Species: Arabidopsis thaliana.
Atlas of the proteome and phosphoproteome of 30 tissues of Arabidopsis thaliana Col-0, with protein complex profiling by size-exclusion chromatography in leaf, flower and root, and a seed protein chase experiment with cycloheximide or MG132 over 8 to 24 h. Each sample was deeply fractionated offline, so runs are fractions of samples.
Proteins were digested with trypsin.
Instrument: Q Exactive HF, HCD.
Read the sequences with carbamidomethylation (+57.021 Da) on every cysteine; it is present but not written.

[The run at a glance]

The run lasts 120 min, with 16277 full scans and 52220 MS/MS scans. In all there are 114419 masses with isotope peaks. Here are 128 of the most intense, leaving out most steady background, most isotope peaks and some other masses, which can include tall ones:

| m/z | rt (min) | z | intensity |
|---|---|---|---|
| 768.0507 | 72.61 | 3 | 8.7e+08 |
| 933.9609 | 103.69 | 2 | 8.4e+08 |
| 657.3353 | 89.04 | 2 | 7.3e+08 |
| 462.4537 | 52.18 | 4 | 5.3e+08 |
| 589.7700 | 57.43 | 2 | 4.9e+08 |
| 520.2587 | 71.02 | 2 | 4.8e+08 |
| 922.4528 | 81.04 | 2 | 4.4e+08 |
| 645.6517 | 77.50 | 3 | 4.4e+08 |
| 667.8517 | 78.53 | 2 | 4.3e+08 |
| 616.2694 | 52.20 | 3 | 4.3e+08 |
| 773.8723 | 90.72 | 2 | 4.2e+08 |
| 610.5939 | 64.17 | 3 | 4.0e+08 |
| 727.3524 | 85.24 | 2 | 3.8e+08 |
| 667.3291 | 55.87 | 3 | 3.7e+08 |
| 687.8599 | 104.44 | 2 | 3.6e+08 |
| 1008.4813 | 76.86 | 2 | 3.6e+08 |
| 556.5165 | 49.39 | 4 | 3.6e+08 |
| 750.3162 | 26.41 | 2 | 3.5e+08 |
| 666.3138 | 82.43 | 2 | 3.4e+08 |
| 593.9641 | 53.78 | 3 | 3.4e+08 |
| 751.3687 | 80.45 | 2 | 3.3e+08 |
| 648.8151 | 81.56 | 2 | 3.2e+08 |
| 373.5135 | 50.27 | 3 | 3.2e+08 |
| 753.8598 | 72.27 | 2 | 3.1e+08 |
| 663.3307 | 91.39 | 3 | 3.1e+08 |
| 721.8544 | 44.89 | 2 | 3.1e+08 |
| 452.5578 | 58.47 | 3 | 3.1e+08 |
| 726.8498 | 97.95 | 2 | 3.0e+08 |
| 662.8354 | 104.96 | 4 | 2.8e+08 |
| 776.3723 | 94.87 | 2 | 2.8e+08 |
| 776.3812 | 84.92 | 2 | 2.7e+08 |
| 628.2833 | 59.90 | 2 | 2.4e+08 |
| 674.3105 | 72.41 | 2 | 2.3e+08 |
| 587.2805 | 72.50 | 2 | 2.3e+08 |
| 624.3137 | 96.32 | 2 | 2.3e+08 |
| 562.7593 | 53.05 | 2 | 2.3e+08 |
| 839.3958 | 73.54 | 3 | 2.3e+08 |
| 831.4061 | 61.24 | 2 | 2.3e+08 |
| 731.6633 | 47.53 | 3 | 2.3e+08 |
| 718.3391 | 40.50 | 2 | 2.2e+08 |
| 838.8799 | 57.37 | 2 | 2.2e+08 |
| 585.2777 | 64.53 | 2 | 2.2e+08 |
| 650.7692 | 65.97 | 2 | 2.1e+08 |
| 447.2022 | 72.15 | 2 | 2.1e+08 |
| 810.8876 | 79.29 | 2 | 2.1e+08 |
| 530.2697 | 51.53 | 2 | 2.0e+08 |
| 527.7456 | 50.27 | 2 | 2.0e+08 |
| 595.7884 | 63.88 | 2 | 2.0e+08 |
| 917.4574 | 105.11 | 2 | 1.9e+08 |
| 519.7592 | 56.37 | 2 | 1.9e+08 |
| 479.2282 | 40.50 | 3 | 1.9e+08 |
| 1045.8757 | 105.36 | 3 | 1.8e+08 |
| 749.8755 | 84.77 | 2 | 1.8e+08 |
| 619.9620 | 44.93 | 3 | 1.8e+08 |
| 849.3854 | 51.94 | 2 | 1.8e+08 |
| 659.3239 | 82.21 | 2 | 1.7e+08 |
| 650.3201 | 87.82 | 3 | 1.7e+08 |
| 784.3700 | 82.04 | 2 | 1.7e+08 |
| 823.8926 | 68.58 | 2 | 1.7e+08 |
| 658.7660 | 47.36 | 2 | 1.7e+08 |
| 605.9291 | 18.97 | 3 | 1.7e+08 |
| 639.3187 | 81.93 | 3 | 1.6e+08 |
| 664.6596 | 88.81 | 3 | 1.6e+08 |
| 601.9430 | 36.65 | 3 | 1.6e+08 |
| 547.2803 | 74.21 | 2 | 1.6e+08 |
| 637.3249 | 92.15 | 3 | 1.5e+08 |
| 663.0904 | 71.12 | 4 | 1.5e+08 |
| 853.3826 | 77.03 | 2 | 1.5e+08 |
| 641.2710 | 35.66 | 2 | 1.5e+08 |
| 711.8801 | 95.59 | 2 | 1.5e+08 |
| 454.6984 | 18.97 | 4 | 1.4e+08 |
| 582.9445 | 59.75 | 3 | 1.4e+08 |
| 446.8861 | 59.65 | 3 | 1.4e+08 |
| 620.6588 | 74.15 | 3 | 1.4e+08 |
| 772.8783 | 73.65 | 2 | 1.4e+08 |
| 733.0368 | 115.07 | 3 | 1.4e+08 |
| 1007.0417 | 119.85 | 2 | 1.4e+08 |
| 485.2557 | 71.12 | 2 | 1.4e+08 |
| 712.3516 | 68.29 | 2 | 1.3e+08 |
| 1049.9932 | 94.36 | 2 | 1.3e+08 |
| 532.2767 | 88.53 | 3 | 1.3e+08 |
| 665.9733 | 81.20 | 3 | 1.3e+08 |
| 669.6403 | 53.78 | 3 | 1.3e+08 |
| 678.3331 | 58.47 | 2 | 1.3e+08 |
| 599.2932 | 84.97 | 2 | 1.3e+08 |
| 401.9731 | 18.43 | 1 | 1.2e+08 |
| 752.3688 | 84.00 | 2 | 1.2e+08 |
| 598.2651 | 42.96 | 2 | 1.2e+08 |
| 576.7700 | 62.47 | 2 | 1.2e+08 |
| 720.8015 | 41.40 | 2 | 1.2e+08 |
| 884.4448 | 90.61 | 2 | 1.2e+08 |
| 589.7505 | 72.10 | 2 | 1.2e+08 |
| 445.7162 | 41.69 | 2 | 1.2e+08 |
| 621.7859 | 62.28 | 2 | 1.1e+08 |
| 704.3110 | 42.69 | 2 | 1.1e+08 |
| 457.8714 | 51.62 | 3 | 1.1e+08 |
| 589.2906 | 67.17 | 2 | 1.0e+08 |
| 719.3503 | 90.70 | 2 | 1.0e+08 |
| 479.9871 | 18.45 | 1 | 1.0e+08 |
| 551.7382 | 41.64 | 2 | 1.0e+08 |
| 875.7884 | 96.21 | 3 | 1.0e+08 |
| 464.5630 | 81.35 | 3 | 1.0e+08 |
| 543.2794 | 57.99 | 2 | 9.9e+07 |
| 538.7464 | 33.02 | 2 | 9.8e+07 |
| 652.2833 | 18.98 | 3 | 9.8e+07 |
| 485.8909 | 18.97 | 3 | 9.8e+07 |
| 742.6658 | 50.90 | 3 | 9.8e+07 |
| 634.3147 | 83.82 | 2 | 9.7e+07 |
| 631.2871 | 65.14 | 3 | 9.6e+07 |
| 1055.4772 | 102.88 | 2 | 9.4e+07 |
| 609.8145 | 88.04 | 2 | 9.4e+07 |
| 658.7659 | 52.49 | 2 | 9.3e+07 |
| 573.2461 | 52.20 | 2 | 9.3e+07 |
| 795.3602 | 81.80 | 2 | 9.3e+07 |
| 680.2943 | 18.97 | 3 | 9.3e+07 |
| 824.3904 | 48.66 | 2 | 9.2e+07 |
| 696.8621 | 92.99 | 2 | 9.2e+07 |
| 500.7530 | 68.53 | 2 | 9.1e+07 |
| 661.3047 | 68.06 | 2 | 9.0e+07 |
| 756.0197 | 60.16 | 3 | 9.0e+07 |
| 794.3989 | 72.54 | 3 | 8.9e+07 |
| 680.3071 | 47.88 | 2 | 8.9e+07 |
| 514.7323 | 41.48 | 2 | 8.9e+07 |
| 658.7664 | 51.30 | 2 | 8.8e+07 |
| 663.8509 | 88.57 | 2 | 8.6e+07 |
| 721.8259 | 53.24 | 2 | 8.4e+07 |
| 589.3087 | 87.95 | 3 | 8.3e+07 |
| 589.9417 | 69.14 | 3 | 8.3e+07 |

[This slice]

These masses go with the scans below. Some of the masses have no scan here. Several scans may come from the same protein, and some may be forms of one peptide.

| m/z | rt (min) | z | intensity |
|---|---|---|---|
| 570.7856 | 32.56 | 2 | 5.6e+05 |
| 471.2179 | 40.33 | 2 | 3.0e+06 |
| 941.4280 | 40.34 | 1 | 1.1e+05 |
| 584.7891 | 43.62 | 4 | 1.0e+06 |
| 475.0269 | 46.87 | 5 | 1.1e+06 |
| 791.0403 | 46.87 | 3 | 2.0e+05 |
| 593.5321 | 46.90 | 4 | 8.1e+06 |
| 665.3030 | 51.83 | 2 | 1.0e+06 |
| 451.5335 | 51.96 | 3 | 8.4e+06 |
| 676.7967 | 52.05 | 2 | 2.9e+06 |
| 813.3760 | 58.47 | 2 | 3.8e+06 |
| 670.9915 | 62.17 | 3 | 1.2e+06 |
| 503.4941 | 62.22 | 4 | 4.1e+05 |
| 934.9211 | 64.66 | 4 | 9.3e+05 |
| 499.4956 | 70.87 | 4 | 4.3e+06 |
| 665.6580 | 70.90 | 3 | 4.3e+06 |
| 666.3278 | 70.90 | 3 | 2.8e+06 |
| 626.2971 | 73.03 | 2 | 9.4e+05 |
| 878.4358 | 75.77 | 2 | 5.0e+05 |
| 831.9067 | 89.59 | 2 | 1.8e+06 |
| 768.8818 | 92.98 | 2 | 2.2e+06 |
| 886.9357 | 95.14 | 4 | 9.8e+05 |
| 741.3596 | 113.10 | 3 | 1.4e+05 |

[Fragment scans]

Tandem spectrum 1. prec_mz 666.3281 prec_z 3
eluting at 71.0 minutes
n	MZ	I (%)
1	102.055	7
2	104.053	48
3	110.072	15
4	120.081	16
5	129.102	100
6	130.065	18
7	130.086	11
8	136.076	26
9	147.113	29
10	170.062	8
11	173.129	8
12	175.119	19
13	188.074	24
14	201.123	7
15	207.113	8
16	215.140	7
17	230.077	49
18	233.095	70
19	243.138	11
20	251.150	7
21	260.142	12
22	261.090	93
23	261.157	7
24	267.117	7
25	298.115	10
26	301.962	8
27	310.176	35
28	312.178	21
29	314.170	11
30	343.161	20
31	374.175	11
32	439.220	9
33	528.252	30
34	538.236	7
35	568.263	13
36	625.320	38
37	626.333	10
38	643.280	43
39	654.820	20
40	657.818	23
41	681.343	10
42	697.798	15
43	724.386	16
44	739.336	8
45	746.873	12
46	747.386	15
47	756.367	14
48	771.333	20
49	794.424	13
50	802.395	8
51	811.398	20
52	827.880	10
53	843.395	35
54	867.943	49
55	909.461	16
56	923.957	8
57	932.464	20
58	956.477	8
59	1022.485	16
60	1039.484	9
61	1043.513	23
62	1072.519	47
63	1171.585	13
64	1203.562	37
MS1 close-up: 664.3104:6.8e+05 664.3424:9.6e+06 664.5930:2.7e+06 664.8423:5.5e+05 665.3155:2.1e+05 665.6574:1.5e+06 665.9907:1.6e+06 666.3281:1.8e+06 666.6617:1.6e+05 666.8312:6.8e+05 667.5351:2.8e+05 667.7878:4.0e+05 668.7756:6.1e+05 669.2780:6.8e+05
Peptide call: MELEALHQSLSIDSEHR picked at isotope +2
Estimated confidence: 0.99
Lower-ranked matches: n/a
Fragment annotation:
ion	m/z
imm E	102.055
imm M	104.053
imm H	110.072
internal SL-CO	173.129
y1	175.119
internal SL	201.123
a2	233.095
internal LH	251.150
b2	261.090
y2	312.178
internal LEA	314.170
b3	374.175
y4	528.252
y5	643.280
y11^2	654.820
y6-NH3	739.336
y13^2	746.873
y6	756.367
y14-H2O^2	802.395
y14^2	811.398
y7	843.395
y15^2	867.943
y16-NH3^2	923.957
y16^2	932.464
y8	956.477
b9	1039.484
y9	1043.513

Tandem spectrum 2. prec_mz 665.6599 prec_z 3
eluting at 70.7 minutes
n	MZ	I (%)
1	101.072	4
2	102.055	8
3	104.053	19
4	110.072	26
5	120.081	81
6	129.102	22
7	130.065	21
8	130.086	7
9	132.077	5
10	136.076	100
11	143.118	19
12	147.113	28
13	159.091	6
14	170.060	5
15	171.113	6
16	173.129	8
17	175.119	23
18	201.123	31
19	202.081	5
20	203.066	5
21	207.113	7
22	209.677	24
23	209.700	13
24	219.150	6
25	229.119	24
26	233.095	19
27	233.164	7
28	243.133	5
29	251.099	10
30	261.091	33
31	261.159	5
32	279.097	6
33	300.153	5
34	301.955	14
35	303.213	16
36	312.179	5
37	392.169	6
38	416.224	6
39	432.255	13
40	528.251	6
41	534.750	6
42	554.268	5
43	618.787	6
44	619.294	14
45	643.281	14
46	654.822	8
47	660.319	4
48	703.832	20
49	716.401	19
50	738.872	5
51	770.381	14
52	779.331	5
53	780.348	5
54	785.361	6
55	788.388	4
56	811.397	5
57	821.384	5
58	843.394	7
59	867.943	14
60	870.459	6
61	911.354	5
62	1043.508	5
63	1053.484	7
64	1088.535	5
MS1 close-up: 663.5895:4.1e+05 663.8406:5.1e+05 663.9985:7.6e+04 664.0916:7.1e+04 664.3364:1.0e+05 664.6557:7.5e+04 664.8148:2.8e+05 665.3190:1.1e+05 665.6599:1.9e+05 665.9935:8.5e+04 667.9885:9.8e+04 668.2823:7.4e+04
Peptide call: MELEALHQSLSIDSEHR
Estimated confidence: 0.99
Lower-ranked matches: n/a
Fragment annotation:
ion	m/z
imm Q	101.072
imm E	102.055
imm M	104.053
imm H	110.072
y1	175.119
a2	233.095
b2	261.091
y2	312.179
y4	528.251
y5	643.281
y11^2	654.822
y14^2	811.397
y7	843.394
y15^2	867.943
y9	1043.508

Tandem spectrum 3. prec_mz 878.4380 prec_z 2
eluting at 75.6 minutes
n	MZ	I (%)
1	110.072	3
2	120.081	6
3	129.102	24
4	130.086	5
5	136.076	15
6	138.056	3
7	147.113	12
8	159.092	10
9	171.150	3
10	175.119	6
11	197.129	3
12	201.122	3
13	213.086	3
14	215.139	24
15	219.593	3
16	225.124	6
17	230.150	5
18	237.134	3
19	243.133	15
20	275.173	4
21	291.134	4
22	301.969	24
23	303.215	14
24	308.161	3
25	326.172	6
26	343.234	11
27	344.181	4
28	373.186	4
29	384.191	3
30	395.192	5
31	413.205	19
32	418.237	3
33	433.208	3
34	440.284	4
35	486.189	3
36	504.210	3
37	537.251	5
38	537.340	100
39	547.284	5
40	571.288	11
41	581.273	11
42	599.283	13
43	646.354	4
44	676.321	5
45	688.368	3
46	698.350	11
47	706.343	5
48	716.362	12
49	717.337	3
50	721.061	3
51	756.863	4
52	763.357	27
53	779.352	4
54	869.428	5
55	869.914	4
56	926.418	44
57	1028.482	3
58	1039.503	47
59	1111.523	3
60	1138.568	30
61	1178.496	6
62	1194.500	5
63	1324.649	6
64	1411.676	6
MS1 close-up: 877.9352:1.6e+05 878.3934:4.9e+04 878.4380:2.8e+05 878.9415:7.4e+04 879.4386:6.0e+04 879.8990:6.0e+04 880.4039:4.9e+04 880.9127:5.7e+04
Peptide call: ELTSWVIYSEEDRK picked at isotope +1
Estimated confidence: 0.99
Lower-ranked matches: n/a
Fragment annotation:
ion	m/z
y1-H2O	129.102
y1-NH3	130.086
imm Y	136.076
y1	147.113
imm W	159.092
a2	215.139
b2-H2O	225.124
b2	243.133
y2	303.215
b3-H2O	326.172
b3	344.181
internal SWV	373.186
b4-H2O	413.205
y3	418.237
y4	547.284
b5-H2O	599.283
y5	676.321
a6	688.368
b6-H2O	698.350
y11^2	706.343
b6	716.362
y12^2	756.863
y6	763.357
prec-NH3^2	869.428
y7	926.418
y8	1039.503
y9	1138.568
y10	1324.649
y11	1411.676

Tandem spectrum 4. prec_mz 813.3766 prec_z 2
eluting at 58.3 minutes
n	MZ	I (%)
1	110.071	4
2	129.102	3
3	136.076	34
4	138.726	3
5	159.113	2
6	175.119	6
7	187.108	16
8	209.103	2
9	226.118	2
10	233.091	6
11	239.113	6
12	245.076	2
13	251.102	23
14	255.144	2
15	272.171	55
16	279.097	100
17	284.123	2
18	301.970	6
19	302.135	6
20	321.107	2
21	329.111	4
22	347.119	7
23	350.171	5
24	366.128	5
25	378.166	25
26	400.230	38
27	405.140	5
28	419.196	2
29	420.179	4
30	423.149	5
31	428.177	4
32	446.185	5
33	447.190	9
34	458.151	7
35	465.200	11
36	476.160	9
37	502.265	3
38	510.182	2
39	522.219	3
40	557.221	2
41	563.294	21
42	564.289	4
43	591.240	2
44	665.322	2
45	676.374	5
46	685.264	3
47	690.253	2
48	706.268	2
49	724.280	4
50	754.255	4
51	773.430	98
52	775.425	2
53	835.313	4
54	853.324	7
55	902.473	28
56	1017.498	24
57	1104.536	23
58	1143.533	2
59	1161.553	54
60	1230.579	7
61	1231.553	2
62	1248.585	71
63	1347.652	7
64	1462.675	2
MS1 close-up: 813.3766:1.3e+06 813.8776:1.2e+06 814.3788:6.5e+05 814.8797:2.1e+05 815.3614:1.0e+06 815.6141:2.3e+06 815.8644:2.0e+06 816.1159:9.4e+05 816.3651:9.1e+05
Peptide call: YDVSGSDEPIYQPR
Estimated confidence: 0.99
Lower-ranked matches: n/a
Fragment annotation:
ion	m/z
imm Y	136.076
internal VS-CO	159.113
y1	175.119
internal VS	187.108
internal QP	226.118
internal DE	245.076
a2	251.102
y2-NH3	255.144
y2	272.171
b2	279.097
internal DVS-H2O	284.123
internal DVS	302.135
internal SGSD	347.119
a3	350.171
b3	378.166
y3	400.230
b4-H2O	447.190
b4	465.200
internal PIYQ	502.265
b5	522.219
y4	563.294
b6-H2O	591.240
y12-H2O^2	665.322
y5	676.374
b7-H2O	706.268
b7	724.280
y6	773.430
b8-H2O	835.313
b8	853.324
y7	902.473
y8	1017.498
y9	1104.536
y10-H2O	1143.533
y10	1161.553
y11-H2O	1230.579
y11-NH3	1231.553
y11	1248.585
y12	1347.652
y13	1462.675

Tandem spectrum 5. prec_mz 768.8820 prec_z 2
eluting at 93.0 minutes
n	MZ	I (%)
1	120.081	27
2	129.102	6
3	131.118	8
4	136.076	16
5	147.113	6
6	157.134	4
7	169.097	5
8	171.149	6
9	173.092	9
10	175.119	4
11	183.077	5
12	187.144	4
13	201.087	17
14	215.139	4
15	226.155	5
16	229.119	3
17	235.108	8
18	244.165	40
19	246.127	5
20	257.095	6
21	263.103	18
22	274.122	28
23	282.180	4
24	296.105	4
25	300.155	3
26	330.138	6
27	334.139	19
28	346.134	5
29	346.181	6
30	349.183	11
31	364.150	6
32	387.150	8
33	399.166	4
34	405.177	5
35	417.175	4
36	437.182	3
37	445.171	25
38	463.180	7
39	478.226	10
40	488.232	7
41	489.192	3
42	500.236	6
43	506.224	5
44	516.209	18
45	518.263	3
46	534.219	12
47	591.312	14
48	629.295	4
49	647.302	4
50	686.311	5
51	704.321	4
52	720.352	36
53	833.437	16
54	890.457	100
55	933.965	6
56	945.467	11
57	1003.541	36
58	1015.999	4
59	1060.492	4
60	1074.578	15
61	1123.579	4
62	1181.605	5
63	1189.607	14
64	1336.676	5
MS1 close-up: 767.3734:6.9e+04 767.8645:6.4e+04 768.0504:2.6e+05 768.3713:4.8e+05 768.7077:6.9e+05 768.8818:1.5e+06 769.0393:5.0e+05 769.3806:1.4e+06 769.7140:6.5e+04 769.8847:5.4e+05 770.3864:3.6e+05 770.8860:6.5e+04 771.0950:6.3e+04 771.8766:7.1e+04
Peptide call: EAFDALGIELESSR
Estimated confidence: 0.99
Lower-ranked matches: n/a
Fragment annotation:
ion	m/z
imm F	120.081
a2	173.092
y1	175.119
b2-H2O	183.077
b2	201.087
internal FD-CO	235.108
internal FD	263.103
internal DAL	300.155
internal AFD	334.139
y3	349.183
internal AFDA	405.177
b4-H2O	445.171
b4	463.180
y4	478.226
a5	506.224
b5-H2O	516.209
b5	534.219
y5	591.312
b6-H2O	629.295
b6	647.302
b7-H2O	686.311
b7	704.321
y6	720.352
y7	833.437
y8	890.457
y9	1003.541
y10	1074.578
y11	1189.607
y12	1336.676

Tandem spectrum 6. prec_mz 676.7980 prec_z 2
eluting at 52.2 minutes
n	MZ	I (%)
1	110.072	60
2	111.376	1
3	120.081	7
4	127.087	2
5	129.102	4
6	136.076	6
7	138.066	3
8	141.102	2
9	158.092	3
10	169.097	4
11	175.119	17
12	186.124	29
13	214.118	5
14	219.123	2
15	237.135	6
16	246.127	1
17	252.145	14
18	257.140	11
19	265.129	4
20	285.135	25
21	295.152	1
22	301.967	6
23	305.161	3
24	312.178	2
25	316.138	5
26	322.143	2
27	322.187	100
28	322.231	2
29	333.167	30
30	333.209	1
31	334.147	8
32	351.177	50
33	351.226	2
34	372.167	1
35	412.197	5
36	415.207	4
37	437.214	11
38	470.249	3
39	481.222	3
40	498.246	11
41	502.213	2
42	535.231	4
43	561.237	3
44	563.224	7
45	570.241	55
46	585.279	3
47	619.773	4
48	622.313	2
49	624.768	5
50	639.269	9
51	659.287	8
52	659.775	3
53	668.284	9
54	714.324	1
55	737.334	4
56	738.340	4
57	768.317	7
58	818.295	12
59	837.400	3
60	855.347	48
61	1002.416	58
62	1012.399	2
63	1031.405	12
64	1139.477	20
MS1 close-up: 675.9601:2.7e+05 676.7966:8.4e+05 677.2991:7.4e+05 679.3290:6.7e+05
Peptide call: NVHFSESDDFR
Estimated confidence: 0.99
Lower-ranked matches: n/a
Fragment annotation:
ion	m/z
imm H	110.072
imm F	120.081
y1-NH3	158.092
y1	175.119
a2	186.124
b2	214.118
internal VH	237.135
internal HF-CO	257.140
internal HF	285.135
y2-NH3	305.161
y2	322.187
b3-H2O	333.167
b3-NH3	334.147
b3	351.177
internal HFS	372.167
y3	437.214
a4	470.249
b4-NH3	481.222
b4	498.246
y9-H2O^2	561.237
y9^2	570.241
b5	585.279
y10^2	619.773
y5	639.269
prec-NH3^2	668.284
b6	714.324
y6	768.317
y7	855.347
y8	1002.416
b9	1031.405
y9	1139.477

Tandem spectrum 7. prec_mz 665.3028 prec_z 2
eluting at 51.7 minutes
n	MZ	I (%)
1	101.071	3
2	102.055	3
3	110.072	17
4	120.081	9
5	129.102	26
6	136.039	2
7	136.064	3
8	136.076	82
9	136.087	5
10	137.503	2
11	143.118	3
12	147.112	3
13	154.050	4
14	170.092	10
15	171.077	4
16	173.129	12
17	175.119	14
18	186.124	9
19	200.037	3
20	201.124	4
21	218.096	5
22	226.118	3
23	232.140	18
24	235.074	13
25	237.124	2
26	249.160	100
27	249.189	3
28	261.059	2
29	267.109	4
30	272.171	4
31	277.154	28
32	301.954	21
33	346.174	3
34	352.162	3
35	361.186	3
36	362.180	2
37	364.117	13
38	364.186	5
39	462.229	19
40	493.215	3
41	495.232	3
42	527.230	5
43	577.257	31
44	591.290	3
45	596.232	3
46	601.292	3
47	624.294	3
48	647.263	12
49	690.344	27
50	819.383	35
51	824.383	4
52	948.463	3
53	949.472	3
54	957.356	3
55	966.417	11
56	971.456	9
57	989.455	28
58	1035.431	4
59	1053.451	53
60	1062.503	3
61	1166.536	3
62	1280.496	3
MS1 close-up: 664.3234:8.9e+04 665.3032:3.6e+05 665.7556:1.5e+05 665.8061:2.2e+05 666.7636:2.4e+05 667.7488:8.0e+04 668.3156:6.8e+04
Peptide call: YLSM[Oxidation]ELDTEGR
Estimated confidence: 0.99
Lower-ranked matches: n/a
Fragment annotation:
ion	m/z
imm E	102.055
imm Y	136.076
internal LS-CO	173.129
y1	175.119
internal LS	201.124
y2	232.140
internal SM[Oxidation]	235.074
a2	249.160
b2	277.154
b3-H2O	346.174
y3	361.186
internal SM[Oxidation]E	364.117
b3	364.186
y4	462.229
b4-H2O	493.215
y9-CH4SO^2	495.232
y9^2	527.230
y5	577.257
y6	690.344
y7	819.383
y8	966.417
y9-CH4SO	989.455
y9	1053.451
y10	1166.536

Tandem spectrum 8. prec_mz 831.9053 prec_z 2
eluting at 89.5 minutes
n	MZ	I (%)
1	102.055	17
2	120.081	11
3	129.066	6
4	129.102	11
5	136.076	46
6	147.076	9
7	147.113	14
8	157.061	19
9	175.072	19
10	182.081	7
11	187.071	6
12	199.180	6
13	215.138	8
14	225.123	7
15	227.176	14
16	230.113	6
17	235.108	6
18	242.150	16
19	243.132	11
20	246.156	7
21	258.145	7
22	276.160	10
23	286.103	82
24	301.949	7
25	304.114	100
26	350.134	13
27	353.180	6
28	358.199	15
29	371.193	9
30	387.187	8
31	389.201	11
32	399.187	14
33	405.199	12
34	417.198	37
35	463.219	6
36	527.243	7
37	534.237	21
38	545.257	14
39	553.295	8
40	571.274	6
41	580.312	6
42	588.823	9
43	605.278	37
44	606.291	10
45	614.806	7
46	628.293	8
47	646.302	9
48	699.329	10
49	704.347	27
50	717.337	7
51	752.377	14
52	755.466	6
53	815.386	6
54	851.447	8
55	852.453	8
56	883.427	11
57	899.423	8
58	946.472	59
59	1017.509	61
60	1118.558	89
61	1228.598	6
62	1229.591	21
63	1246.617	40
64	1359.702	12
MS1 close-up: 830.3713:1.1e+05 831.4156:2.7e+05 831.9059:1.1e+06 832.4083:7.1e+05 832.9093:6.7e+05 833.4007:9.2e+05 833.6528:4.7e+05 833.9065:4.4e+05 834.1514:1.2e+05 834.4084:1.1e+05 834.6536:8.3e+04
Peptide call: SSELQTAIEVAEEEK
Estimated confidence: 0.99
Lower-ranked matches: n/a
Fragment annotation:
ion	m/z
imm E	102.055
y1-H2O	129.102
a2	147.076
y1	147.113
b2-H2O	157.061
b2	175.072
internal EL-CO	215.138
internal EL-H2O	225.123
internal QT	230.113
internal LQ	242.150
internal EL	243.132
y2-H2O	258.145
b3-H2O	286.103
b3	304.114
internal ELQ-H2O	353.180
internal ELQ	371.193
y3-H2O	387.187
a4	389.201
b4-H2O	399.187
y3	405.199
b4	417.198
b5-H2O	527.243
y4	534.237
b5	545.257
y5	605.278
y11-H2O^2	614.806
b6-H2O	628.293
b6	646.302
b7-H2O	699.329
y6	704.347
b7	717.337
y8	946.472
y9	1017.509
y10	1118.558
y11-H2O	1228.598
y11-NH3	1229.591
y11	1246.617
y12	1359.702

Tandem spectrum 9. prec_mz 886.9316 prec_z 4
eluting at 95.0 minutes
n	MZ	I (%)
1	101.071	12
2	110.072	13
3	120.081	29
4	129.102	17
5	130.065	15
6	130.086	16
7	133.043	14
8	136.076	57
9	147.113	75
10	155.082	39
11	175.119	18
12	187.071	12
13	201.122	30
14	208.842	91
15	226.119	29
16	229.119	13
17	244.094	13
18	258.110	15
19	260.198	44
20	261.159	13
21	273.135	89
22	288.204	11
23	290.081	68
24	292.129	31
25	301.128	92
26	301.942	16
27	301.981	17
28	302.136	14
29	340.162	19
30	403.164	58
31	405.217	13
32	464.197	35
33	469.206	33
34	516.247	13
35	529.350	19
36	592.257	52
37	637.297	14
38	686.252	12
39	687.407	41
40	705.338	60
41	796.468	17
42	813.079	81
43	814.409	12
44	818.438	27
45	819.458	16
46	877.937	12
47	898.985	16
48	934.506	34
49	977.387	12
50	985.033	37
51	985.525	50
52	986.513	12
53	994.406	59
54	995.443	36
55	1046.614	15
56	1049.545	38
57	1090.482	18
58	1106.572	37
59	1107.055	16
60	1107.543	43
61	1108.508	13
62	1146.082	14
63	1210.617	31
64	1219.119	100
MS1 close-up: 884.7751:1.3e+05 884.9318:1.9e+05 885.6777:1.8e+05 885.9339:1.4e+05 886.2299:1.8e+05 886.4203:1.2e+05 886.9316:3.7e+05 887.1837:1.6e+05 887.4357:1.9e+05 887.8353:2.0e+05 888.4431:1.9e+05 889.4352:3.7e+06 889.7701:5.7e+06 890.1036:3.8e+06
Peptide call: NWYQICELPGANETACSQYVLHLHQTGLLK picked at isotope +1
Estimated confidence: 0.85
Lower-ranked matches: NWYQICELPGAN[Deamidated]ETACSQYVLHLHQTGLLK (prob. 0.10)
Fragment annotation (best match):
ion	m/z
imm Q	101.071
imm H	110.072
y1-H2O	129.102
y1-NH3	130.086
imm C(cam)	133.043
imm Y	136.076
y1	147.113
internal PG	155.082
internal PGA	226.119
internal NE	244.094
y2	260.198
a2	273.135
internal CE	290.081
internal YQ	292.129
b2	301.128
internal ETA	302.136
internal PGAN	340.162
internal ICE	403.164
internal YQI	405.217
b3	464.197
internal PGANE	469.206
internal ICEL	516.247
b4	592.257
b5	705.338
y7	796.468
y22^3	813.079
y15^2	898.985
y16^2	934.506
b7-NH3	977.387
y17^2	985.033
b7	994.406
y9	1046.614
y18^2	1049.545
b8-NH3	1090.482
y19^2	1106.572
y22-NH3^2	1210.617
y22^2	1219.119

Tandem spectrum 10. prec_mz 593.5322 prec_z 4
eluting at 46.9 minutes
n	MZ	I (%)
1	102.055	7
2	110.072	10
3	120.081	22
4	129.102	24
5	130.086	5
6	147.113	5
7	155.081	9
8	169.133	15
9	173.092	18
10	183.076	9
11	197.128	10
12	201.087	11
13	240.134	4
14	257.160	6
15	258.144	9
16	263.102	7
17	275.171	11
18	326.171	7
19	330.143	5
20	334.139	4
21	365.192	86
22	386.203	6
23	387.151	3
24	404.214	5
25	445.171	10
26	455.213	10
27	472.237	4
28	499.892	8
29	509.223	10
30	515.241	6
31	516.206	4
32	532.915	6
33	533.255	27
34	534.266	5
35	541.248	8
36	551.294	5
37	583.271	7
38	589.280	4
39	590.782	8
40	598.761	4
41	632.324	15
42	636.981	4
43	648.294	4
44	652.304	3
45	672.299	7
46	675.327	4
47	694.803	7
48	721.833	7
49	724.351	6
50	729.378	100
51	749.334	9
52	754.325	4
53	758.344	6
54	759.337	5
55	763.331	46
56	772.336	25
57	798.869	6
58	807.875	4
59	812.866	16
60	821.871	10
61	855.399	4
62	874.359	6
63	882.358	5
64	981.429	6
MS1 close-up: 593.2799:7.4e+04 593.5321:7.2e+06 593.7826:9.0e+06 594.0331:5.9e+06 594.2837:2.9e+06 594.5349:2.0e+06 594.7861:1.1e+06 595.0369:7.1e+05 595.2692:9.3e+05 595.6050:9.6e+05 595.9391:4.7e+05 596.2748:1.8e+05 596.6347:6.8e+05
Peptide call: EAFDAKDDAEKADHVPVEEQK
Estimated confidence: 0.99
Lower-ranked matches: n/a
Fragment annotation:
ion	m/z
a1	102.055
imm H	110.072
imm F	120.081
y1-H2O	129.102
y1-NH3	130.086
y1	147.113
internal VP-CO	169.133
a2	173.092
b2-H2O	183.076
internal VP	197.128
b2	201.087
y2-H2O	257.160
y2-NH3	258.144
internal FD	263.102
y2	275.171
internal PVE	326.171
b3-H2O	330.143
internal AFD	334.139
y6^2	365.192
y3-H2O	386.203
internal EEQ	387.151
y3	404.214
b4-H2O	445.171
internal PVEE	455.213
y4-H2O	515.241
b5-H2O	516.206
y4	533.255
internal PVEEQ	583.271
prec-NH3^4	589.280
y5	632.324
y17^3	636.981
y18^3	675.327
b13-H2O^2	694.803
y19^3	724.351
y6	729.378
b7-H2O	759.337
b14-H2O^2	763.331
b14^2	772.336
b15-H2O^2	812.866
b15^2	821.871
y15^2	855.399
b8-H2O	874.359

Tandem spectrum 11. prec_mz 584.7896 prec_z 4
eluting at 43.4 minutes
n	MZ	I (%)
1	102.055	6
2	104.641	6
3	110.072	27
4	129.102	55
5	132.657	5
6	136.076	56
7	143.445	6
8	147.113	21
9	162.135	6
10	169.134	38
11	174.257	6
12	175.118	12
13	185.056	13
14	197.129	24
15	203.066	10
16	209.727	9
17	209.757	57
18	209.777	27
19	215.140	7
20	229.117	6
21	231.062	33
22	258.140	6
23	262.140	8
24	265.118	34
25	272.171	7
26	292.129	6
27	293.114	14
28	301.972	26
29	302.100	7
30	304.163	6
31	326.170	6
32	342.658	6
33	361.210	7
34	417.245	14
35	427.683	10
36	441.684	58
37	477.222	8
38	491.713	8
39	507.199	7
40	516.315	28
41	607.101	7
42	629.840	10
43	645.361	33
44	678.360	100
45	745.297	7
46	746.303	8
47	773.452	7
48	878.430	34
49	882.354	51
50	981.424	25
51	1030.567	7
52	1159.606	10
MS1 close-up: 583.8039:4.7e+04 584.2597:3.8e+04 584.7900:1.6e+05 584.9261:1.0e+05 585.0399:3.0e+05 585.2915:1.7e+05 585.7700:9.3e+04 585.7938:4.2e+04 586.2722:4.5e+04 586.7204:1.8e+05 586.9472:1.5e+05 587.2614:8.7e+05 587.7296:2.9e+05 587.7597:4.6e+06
Peptide call: DDAEKADHVPVEEQKEVIER
Estimated confidence: 0.99
Lower-ranked matches: n/a
Fragment annotation:
ion	m/z
imm E	102.055
imm H	110.072
internal VP-CO	169.134
y1	175.118
internal VP	197.129
a2	203.066
internal VE	229.117
b2	231.062
b3	302.100
y2	304.163
internal PVE	326.170
y3	417.245
b8^2	441.684
y4	516.315
y10^2	629.840
y5	645.361
y11^2	678.360
b7	745.297
y6	773.452
b8	882.354
b9	981.424
y8	1030.567
y9	1159.606

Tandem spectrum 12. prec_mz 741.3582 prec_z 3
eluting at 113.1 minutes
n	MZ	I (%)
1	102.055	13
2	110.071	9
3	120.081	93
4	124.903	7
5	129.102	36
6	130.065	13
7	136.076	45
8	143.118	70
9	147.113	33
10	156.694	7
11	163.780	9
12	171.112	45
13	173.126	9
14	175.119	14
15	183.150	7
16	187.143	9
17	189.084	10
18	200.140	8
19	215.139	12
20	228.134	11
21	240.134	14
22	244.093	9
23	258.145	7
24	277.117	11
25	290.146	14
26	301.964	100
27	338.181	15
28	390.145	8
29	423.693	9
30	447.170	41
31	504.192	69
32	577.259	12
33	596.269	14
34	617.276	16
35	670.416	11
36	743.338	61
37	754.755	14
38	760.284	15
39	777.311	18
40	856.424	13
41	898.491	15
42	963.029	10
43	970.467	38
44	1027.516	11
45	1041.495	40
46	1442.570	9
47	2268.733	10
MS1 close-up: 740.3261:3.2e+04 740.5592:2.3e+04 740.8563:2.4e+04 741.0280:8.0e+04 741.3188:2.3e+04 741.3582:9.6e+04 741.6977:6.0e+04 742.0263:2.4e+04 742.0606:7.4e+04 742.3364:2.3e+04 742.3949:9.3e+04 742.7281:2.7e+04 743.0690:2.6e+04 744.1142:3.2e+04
Peptide call: EKLIFECM[Oxidation]IANLFEEYR picked at isotope +1
Estimated confidence: 0.99
Lower-ranked matches: n/a
Fragment annotation:
ion	m/z
a1	102.055
imm F	120.081
imm Y	136.076
y1	175.119
b2-H2O	240.134
b2	258.145
y2	338.181
y4	596.269
y5	743.338
y6	856.424
y7	970.467
y8	1041.495

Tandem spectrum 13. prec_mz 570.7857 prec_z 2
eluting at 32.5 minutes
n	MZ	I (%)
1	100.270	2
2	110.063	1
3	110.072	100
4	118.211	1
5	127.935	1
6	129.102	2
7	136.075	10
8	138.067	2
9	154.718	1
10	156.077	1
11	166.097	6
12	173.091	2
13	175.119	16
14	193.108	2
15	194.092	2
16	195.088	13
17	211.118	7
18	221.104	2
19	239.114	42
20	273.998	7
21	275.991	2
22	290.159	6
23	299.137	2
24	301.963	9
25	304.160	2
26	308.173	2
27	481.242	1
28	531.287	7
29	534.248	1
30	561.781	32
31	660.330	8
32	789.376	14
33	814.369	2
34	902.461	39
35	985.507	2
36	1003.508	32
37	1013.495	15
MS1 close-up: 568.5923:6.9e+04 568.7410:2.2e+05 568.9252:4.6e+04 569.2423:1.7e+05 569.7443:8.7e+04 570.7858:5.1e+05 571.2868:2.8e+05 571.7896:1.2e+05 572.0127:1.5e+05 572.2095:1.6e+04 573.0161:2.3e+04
Peptide call: HTLEEQVER
Estimated confidence: 0.99
Lower-ranked matches: n/a
Fragment annotation:
ion	m/z
imm H	110.072
y1	175.119
a2	211.118
b2-H2O	221.104
b2	239.114
y2	304.160
b4	481.242
y4	531.287
prec-H2O^2	561.781
y5	660.330
y6	789.376
y7	902.461
y8-H2O	985.507
y8	1003.508

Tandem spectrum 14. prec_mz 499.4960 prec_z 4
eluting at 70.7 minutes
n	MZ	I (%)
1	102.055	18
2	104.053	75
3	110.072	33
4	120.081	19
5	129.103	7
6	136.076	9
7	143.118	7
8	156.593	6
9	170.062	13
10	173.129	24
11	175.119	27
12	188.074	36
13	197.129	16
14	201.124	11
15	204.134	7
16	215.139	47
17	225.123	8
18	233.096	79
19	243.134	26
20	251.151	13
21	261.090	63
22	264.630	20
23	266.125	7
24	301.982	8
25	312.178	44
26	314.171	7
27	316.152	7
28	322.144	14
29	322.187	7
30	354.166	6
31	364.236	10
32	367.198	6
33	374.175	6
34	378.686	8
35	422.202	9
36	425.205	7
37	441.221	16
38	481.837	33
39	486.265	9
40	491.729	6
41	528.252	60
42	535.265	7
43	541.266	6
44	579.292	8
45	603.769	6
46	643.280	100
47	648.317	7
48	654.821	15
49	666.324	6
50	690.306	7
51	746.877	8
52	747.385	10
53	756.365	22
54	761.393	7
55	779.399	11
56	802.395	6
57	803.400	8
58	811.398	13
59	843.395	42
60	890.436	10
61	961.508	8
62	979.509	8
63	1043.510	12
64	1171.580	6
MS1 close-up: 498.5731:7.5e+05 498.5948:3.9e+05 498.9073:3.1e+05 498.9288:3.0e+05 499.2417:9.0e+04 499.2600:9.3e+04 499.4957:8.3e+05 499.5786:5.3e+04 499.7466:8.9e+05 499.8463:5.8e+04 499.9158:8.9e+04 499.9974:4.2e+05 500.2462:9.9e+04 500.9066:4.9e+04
The same neutral mass as scan 2, in a different charge state and at about the same time. Shared peaks include that scan's y1, y2, y4, y5, y7, y9, y11^2 and y14^2.
Peptide call: MELEALHQSLSIDSEHR
Estimated confidence: 0.99
Lower-ranked matches: n/a
Fragment annotation:
ion	m/z
imm E	102.055
imm M	104.053
imm H	110.072
y2^2	156.593
internal SL-CO	173.129
y1	175.119
internal SL	201.124
internal EL-CO	215.139
internal EL-H2O	225.123
a2	233.096
internal EL	243.134
internal LH	251.151
b2	261.090
y4^2	264.630
internal HQ	266.125
y2	312.178
internal LEA	314.171
internal SID	316.152
y5^2	322.144
internal ALH	322.187
b3	374.175
y6^2	378.686
y7^2	422.202
y3	441.221
y4	528.252
y14^3	541.266
y5	643.280
y11^2	654.821
y13^2	746.877
y13^2 isotope	747.385
y6	756.365
y14-H2O^2	802.395
y14^2	811.398
y7	843.395
y9	1043.510
y10	1171.580

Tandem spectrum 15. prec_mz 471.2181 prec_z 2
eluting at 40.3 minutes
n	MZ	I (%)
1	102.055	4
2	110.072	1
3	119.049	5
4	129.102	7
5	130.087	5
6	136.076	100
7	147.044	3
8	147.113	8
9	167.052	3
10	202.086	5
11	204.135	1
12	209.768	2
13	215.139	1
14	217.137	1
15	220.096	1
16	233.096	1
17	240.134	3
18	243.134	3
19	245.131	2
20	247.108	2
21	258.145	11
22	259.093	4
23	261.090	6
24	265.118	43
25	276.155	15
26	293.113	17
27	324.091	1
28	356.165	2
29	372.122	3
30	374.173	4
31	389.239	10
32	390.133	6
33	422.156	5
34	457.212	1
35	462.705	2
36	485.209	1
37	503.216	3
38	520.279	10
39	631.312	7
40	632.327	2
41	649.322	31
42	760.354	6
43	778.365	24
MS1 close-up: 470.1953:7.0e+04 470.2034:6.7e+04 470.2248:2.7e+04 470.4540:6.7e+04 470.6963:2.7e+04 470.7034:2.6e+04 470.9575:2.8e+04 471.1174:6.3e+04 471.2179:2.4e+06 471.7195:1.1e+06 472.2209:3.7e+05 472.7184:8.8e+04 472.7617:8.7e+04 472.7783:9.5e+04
Peptide call: YEEMIEK
Estimated confidence: 0.99
Lower-ranked matches: n/a
Fragment annotation:
ion	m/z
imm E	102.055
y1-H2O	129.102
y1-NH3	130.087
imm Y	136.076
y1	147.113
internal IE-CO	215.139
internal MI-CO	217.137
internal EM-CO	233.096
internal IE	243.134
internal MI	245.131
y2-H2O	258.145
internal EE	259.093
internal EM	261.090
a2	265.118
y2	276.155
b2	293.113
internal EMI-H2O	356.165
internal EEM-H2O	372.122
internal EMI	374.173
y3	389.239
internal EEM	390.133
b3	422.156
prec-NH3^2	462.705
internal EEMI	503.216
y4	520.279
y5-H2O	631.312
y5	649.322
y6-H2O	760.354
y6	778.365

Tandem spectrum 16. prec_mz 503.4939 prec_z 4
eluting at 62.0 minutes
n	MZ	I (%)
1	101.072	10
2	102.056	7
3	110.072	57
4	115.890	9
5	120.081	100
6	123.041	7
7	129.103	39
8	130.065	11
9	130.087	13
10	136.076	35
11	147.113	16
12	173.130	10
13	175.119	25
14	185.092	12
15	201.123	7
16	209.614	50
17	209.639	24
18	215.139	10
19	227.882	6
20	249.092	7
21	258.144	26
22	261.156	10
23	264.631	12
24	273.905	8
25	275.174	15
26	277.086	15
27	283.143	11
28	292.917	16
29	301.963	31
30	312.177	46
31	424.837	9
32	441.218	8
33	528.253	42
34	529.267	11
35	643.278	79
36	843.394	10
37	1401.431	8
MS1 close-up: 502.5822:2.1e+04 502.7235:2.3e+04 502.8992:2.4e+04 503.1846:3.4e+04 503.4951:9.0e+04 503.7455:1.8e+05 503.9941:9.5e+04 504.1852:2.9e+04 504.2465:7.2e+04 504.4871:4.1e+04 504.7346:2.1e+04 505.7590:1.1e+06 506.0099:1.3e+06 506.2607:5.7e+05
Against scan 2, the neutral mass is about 15.99 Da heavier. Shared peaks include that scan's y1, y2, y4, y5 and y7. Moved by the same mass: that scan's b2 to 277.086.
Peptide call: M[Oxidation]ELEALHQSLSIDSEHR
Estimated confidence: 0.90
Lower-ranked matches: n/a
Fragment annotation:
ion	m/z
imm Q	101.072
imm E	102.056
imm H	110.072
y1	175.119
a2	249.092
y4^2	264.631
b2	277.086
y2	312.177
y3	441.218
y4	528.253
y5	643.278
y7	843.394

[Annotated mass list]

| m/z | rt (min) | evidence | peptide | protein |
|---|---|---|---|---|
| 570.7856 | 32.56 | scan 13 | HTLEEQVER | J domain-containing protein (A0A384L618) |
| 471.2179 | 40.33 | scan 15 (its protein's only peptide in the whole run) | YEEMIEK | XXT4 (or a close relative) (rests on one peptide) |
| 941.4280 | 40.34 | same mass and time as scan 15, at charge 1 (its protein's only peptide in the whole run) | YEEMIEK | XXT4 (or a close relative) (rests on one peptide) |
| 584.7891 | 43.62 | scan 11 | DDAEKADHVPVEEQKEVIER | PICC |
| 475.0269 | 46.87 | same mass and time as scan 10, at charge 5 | EAFDAKDDAEKADHVPVEEQK | PICC |
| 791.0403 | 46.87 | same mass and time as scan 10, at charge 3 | EAFDAKDDAEKADHVPVEEQK | PICC |
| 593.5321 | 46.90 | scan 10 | EAFDAKDDAEKADHVPVEEQK | PICC |
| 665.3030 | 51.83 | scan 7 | YLSM[Oxidation]ELDTEGR | NOT1 |
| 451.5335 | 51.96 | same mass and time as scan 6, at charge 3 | NVHFSESDDFR | NOT1 |
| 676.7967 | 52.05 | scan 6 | NVHFSESDDFR | NOT1 |
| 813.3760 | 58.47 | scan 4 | YDVSGSDEPIYQPR | J domain-containing protein (A0A384L618) |
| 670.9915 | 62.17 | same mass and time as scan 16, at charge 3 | M[Oxidation]ELEALHQSLSIDSEHR | PICC |
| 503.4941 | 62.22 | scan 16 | M[Oxidation]ELEALHQSLSIDSEHR | PICC |
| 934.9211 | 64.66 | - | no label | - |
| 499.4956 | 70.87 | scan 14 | MELEALHQSLSIDSEHR | PICC |
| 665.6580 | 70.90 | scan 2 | MELEALHQSLSIDSEHR | PICC |
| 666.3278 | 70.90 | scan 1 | MELEALHQSLSIDSEHR picked at isotope +2 | PICC |
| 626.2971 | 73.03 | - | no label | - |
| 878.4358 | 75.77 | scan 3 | ELTSWVIYSEEDRK picked at isotope +1 | NOT1 |
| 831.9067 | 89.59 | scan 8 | SSELQTAIEVAEEEK | PICC |
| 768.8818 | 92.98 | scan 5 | EAFDALGIELESSR | PICC |
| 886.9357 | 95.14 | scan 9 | NWYQICELPGANETACSQYVLHLHQTGLLK picked at isotope +1 | NOT1 |
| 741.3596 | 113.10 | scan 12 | EKLIFECM[Oxidation]IANLFEEYR picked at isotope +1 | NOT1 |

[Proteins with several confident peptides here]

- Scans 1, 2, 5, 8, 10, 11, 14 and 16: 5 peptides of Early endosome antigen (PICC, F4ISU2). These scans cover residues 54-79, 184-197, 538-552 and 791-807 of its 1333 residues.
- Scans 3, 6, 7, 9 and 12: 5 peptides of Transcription regulator (NOT1, F4HVV6). These scans cover residues 638-648, 757-773, 1754-1767, 1913-1942 and 2303-2313 of its 2431 residues.
- Scans 4 and 13: 2 peptides of J domain-containing protein (At3g57340, A0A384L618). These scans cover residues 173-186 and 320-328 of its 367 residues.